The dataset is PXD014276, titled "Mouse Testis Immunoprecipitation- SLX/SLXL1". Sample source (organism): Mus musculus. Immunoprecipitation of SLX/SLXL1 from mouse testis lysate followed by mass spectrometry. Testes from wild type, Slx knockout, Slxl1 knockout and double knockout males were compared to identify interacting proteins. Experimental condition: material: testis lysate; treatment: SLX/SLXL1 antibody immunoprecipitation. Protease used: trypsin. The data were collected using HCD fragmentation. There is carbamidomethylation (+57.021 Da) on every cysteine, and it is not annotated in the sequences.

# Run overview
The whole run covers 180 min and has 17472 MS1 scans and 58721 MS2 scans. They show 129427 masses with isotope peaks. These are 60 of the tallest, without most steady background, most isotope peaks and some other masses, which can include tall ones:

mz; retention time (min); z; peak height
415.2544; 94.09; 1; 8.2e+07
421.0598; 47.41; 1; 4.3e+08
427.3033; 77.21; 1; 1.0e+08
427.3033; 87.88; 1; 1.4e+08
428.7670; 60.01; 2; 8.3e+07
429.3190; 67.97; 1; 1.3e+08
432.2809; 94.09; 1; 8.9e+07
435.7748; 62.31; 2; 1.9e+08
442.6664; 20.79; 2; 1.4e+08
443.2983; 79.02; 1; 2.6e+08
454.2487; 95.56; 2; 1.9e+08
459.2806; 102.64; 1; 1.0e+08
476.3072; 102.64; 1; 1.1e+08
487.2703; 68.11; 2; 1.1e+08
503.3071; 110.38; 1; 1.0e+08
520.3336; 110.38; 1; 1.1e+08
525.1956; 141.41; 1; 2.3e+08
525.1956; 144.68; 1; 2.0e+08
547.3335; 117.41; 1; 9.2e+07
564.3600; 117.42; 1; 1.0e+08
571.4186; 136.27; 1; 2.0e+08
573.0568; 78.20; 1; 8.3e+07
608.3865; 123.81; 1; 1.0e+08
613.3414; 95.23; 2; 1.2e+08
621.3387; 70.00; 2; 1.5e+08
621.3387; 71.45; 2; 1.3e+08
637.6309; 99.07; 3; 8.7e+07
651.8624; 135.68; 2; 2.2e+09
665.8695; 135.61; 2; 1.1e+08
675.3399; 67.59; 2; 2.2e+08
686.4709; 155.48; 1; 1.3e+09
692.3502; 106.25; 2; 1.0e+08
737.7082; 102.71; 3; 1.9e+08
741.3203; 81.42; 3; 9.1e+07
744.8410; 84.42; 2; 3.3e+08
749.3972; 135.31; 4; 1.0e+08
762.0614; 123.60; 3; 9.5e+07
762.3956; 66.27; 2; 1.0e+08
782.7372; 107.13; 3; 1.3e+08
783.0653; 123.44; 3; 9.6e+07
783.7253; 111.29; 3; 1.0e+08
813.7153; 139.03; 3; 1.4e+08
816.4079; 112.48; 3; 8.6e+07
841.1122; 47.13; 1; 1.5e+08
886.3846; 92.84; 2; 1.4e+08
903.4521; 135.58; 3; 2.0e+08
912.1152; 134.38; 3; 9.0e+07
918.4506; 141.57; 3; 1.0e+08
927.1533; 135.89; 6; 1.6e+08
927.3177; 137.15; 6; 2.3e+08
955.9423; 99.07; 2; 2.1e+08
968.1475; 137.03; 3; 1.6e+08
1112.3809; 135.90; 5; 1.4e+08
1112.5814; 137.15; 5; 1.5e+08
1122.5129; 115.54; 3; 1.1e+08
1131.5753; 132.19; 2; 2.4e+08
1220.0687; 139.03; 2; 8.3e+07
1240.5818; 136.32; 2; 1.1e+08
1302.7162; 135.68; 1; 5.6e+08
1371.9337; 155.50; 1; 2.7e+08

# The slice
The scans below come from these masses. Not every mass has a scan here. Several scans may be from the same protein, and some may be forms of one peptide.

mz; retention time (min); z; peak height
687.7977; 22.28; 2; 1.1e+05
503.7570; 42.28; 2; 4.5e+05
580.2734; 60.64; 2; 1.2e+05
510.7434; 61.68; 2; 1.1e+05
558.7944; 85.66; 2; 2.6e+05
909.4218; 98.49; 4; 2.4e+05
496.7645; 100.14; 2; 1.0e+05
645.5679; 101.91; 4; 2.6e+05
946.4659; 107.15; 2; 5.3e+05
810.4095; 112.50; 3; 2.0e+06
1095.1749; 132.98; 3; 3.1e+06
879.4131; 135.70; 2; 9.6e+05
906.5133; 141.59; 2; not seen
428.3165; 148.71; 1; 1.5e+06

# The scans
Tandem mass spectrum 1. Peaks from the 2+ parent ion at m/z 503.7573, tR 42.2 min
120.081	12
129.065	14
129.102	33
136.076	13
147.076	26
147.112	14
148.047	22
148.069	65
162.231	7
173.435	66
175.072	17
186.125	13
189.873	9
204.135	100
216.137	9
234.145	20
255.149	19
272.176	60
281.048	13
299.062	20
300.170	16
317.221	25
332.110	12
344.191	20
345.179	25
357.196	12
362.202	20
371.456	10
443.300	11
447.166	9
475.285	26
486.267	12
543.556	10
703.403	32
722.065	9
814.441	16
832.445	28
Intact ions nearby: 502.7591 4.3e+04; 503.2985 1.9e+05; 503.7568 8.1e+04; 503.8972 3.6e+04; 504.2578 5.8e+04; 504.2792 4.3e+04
Ranked matches: {"SSEDIIQSK": "99%"}
Source protein: Thioredoxin domain-containing protein 2 (Txndc2, Q6P902)
Interpreted peaks: y1 = 147.112, y2 = 234.145, y3 = 362.202, y4 = 475.285, y6 = 703.403, y7 = 832.445, b2 = 175.072, y1-H2O = 129.102, y2-H2O = 216.137, y3-H2O = 344.191, y3-NH3 = 345.179, y7-H2O = 814.441, a2 = 147.076, internal SED = 332.110

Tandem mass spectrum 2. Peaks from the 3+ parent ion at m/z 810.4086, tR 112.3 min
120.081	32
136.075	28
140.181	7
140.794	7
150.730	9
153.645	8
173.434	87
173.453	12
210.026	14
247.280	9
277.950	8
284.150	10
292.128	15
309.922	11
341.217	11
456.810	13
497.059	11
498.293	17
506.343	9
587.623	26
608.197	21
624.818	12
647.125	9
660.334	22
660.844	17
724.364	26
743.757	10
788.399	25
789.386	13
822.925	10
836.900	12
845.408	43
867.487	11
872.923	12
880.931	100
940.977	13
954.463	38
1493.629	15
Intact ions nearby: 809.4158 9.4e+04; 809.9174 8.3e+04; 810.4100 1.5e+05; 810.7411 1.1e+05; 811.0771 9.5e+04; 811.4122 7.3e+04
Ranked matches: no reliable match

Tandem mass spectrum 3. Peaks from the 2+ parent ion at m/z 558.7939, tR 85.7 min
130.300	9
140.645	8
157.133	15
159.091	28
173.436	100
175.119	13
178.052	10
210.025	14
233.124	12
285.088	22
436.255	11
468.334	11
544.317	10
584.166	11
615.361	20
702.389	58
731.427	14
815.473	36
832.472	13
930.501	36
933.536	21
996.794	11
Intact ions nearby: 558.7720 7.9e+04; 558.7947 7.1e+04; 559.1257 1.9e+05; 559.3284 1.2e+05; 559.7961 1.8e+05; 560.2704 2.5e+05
Ranked matches: {"WDLSAQQIR": "99%"}
Source protein: Thimet oligopeptidase (Thop1, Q8C1A5)
Interpreted peaks: y1 = 175.119, y4 = 544.317, y5 = 615.361, y6 = 702.389, y7 = 815.473, y8 = 930.501, imm(W) = 159.091

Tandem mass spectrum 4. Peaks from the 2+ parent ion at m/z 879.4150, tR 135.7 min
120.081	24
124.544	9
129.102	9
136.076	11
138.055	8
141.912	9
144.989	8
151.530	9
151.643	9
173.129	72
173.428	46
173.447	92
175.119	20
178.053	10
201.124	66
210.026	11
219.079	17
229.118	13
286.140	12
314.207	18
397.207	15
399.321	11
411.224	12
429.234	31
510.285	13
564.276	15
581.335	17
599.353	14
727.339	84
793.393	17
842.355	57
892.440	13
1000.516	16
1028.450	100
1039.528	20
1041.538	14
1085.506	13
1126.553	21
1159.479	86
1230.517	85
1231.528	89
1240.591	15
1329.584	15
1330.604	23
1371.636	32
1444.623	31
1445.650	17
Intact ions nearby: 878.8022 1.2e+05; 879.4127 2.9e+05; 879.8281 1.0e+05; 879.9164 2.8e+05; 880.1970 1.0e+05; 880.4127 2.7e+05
Ranked matches: {"SLLDVAMWDYSSNTR": "99%"}
Source protein: Protein maelstrom homolog (Mael, Q8BVN9)
Interpreted peaks: y1 = 175.119, y5 = 564.276, y6 = 727.339, y7 = 842.355, y8 = 1028.450, y9 = 1159.479, y10 = 1230.517, y11 = 1329.584, y12 = 1444.623, b2 = 201.124, b3 = 314.207, b4 = 429.234, b4-H2O = 411.224, b5-H2O = 510.285, b6-H2O = 581.335, a2 = 173.129, internal LD = 229.118, internal DVA = 286.140, imm(Y) = 136.076, y10 isotope = 1231.528

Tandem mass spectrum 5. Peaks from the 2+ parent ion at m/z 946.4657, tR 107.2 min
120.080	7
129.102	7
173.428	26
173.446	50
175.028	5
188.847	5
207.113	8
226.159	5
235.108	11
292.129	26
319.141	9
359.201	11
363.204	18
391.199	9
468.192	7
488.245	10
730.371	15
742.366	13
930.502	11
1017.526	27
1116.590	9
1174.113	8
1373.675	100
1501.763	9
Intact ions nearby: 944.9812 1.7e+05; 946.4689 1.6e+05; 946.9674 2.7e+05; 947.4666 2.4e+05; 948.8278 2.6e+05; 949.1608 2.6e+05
Ranked matches: {"SFGVQPCVSTVLEEPSR": "99%"}
Source protein: F-box only protein 30 (Fbxo30, Q8BJL1)
Interpreted peaks: y3 = 359.201, y4 = 488.245, y6 = 730.371, y8 = 930.502, y9 = 1017.526, y10 = 1116.590, y12 = 1373.675, b2 = 235.108, b3 = 292.129, b4 = 391.199, y13-H2O++ = 742.366, a2 = 207.113, a4 = 363.204, imm(F) = 120.080

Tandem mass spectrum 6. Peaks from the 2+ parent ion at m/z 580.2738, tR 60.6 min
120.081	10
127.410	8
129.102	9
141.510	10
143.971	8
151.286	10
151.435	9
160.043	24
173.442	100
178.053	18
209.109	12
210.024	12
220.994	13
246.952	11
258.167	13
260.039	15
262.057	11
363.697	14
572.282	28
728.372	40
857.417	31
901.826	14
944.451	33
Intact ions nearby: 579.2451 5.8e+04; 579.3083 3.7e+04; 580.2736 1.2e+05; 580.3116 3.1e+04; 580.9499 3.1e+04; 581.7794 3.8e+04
Ranked matches: {"NTSEGVSYFR": "90%"}
Source protein: Tektin-3 (Tekt3, Q6X6Z7)
Interpreted peaks: y4 = 572.282, y6 = 728.372, y7 = 857.417, y8 = 944.451, imm(F) = 120.081

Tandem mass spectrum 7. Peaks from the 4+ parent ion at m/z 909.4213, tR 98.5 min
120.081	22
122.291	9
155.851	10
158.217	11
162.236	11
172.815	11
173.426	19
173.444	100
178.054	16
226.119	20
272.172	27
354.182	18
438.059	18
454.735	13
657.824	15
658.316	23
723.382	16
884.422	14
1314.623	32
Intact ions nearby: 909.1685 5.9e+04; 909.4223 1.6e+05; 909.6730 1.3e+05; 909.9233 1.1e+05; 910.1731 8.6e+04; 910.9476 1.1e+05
Ranked matches: {"VSNTLHMSTEESEFPQQVSSTPMFSENTVHPR picked at isotope +1": "60%"}
Source protein: Thioredoxin domain-containing protein 2 (Txndc2, Q6P902), if the peptide is right
Interpreted peaks: y2 = 272.172, y6 = 723.382, y11 = 1314.623, y11++ = 657.824, imm(F) = 120.081

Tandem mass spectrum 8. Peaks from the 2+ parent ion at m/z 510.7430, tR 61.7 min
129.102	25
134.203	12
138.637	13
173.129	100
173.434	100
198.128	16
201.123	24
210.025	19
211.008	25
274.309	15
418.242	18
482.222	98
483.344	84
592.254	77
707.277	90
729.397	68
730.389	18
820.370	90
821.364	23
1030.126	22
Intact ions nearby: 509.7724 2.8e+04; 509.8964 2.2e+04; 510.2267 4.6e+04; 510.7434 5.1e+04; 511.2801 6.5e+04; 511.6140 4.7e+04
Ranked matches: {"SLLDACEGR": "90%"}
Source protein: Spectrin beta chain, non-erythrocytic 1 (Sptbn1, Q62261)
Interpreted peaks: y5 = 592.254, y6 = 707.277, y7 = 820.370, b2 = 201.123, a2 = 173.129

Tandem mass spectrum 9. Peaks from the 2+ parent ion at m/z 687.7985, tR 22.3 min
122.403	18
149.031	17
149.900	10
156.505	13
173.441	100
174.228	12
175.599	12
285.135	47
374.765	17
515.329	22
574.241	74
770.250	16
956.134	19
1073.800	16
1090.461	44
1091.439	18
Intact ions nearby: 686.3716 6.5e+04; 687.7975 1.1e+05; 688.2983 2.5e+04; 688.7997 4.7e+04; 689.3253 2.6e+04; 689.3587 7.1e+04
Ranked matches: {"FHCQAASDSSHK": "60%"}
Source protein: Protein maelstrom homolog (Mael, Q8BVN9), if the peptide is right
Interpreted peaks: y10 = 1090.461, b2 = 285.135, b10 = 1091.439

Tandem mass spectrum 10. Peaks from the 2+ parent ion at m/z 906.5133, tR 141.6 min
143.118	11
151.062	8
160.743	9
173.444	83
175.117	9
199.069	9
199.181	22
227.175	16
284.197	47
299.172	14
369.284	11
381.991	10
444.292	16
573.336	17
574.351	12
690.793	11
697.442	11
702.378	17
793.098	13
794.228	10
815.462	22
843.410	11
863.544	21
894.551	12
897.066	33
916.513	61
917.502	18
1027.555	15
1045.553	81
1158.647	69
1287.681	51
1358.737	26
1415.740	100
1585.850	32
Ranked matches: {"LLGLGAEIETLEEGLVR": "99%"}
Source protein: Thioredoxin domain-containing protein 2 (Txndc2, Q6P902)
Interpreted peaks: y1 = 175.117, y4 = 444.292, y5 = 573.336, y6 = 702.378, y7 = 815.462, y8 = 916.513, y9 = 1045.553, y10 = 1158.647, y11 = 1287.681, y13 = 1415.740, y15 = 1585.850, b2 = 227.175, b3 = 284.197, a2 = 199.181, internal GLGA = 299.172

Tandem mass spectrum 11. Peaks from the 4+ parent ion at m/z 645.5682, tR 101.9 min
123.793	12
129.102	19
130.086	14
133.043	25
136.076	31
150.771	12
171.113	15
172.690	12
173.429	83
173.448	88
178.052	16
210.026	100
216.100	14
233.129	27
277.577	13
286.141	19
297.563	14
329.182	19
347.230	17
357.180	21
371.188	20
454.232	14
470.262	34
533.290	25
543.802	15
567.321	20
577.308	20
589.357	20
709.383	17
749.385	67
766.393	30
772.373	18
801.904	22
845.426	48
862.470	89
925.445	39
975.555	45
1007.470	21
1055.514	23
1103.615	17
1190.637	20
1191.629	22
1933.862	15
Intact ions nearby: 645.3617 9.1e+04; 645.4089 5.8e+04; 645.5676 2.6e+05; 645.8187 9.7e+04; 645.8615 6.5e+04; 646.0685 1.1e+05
Ranked matches: {"VADAIPYCSADWALLREDEKEK": "90%"}
Source protein: Protein maelstrom homolog (Mael, Q8BVN9)
Interpreted peaks: y4 = 533.290, y12++ = 766.393, y13++ = 801.904, y14++ = 845.426, y15++ = 925.445, y17++ = 1055.514, b2 = 171.113, b3 = 286.141, b4 = 357.180, b5 = 470.262, b6 = 567.321, y1-H2O = 129.102, y1-NH3 = 130.086, a4 = 329.182, imm(C(cam)) = 133.043, imm(Y) = 136.076
Probable second peptide in the scan: VSQLLCLESIK (2+, m/z 645.36): y3 = 347.230, y5 = 589.357, y6 = 749.385, y7 = 862.470, y8 = 975.555, y9 = 1103.615

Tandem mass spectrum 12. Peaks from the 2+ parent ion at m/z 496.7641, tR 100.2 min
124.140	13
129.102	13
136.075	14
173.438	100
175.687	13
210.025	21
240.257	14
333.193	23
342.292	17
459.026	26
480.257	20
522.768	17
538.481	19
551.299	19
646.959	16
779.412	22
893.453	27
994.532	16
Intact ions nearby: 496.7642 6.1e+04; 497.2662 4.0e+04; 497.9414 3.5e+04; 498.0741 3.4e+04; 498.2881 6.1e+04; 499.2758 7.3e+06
Ranked matches: {"VNDLAFWK": "99%"}
Source protein: Tektin-3 (Tekt3, Q6X6Z7)
Interpreted peaks: y2 = 333.193, y3 = 480.257, y4 = 551.299, y6 = 779.412, y7 = 893.453, y1-H2O = 129.102

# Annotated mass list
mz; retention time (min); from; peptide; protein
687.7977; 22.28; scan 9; FHCQAASDSSHK (uncertain); Mael, if the peptide is right
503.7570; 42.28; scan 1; SSEDIIQSK; Txndc2
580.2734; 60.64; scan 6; NTSEGVSYFR; Tekt3
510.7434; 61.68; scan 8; SLLDACEGR; Sptbn1
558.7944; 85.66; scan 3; WDLSAQQIR; Thop1
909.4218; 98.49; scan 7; VSNTLHMSTEESEFPQQVSSTPMFSENTVHPR picked at isotope +1 (uncertain); Txndc2, if the peptide is right
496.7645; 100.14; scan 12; VNDLAFWK; Tekt3
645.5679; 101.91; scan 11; VADAIPYCSADWALLREDEKEK; Mael
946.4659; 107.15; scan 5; SFGVQPCVSTVLEEPSR; Fbxo30
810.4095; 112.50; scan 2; unknown; -
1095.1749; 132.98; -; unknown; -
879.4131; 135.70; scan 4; SLLDVAMWDYSSNTR; Mael
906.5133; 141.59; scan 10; LLGLGAEIETLEEGLVR; Txndc2
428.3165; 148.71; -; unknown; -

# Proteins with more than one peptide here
- Scans 1 and 10: 2 peptides of Thioredoxin domain-containing protein 2 (Txndc2, Q6P902). These scans cover residues 161-169 and 397-413 of its 515 residues. Scan 7 may belong here too.
- Scans 4 and 11: 2 peptides of Protein maelstrom homolog (Mael, Q8BVN9). These scans cover residues 32-53 and 268-282 of its 434 residues. Scan 9 may belong here too.
- Scans 6 and 12: 2 peptides of Tektin-3 (Tekt3, Q6X6Z7). These scans cover residues 150-157 and 276-285 of its 490 residues.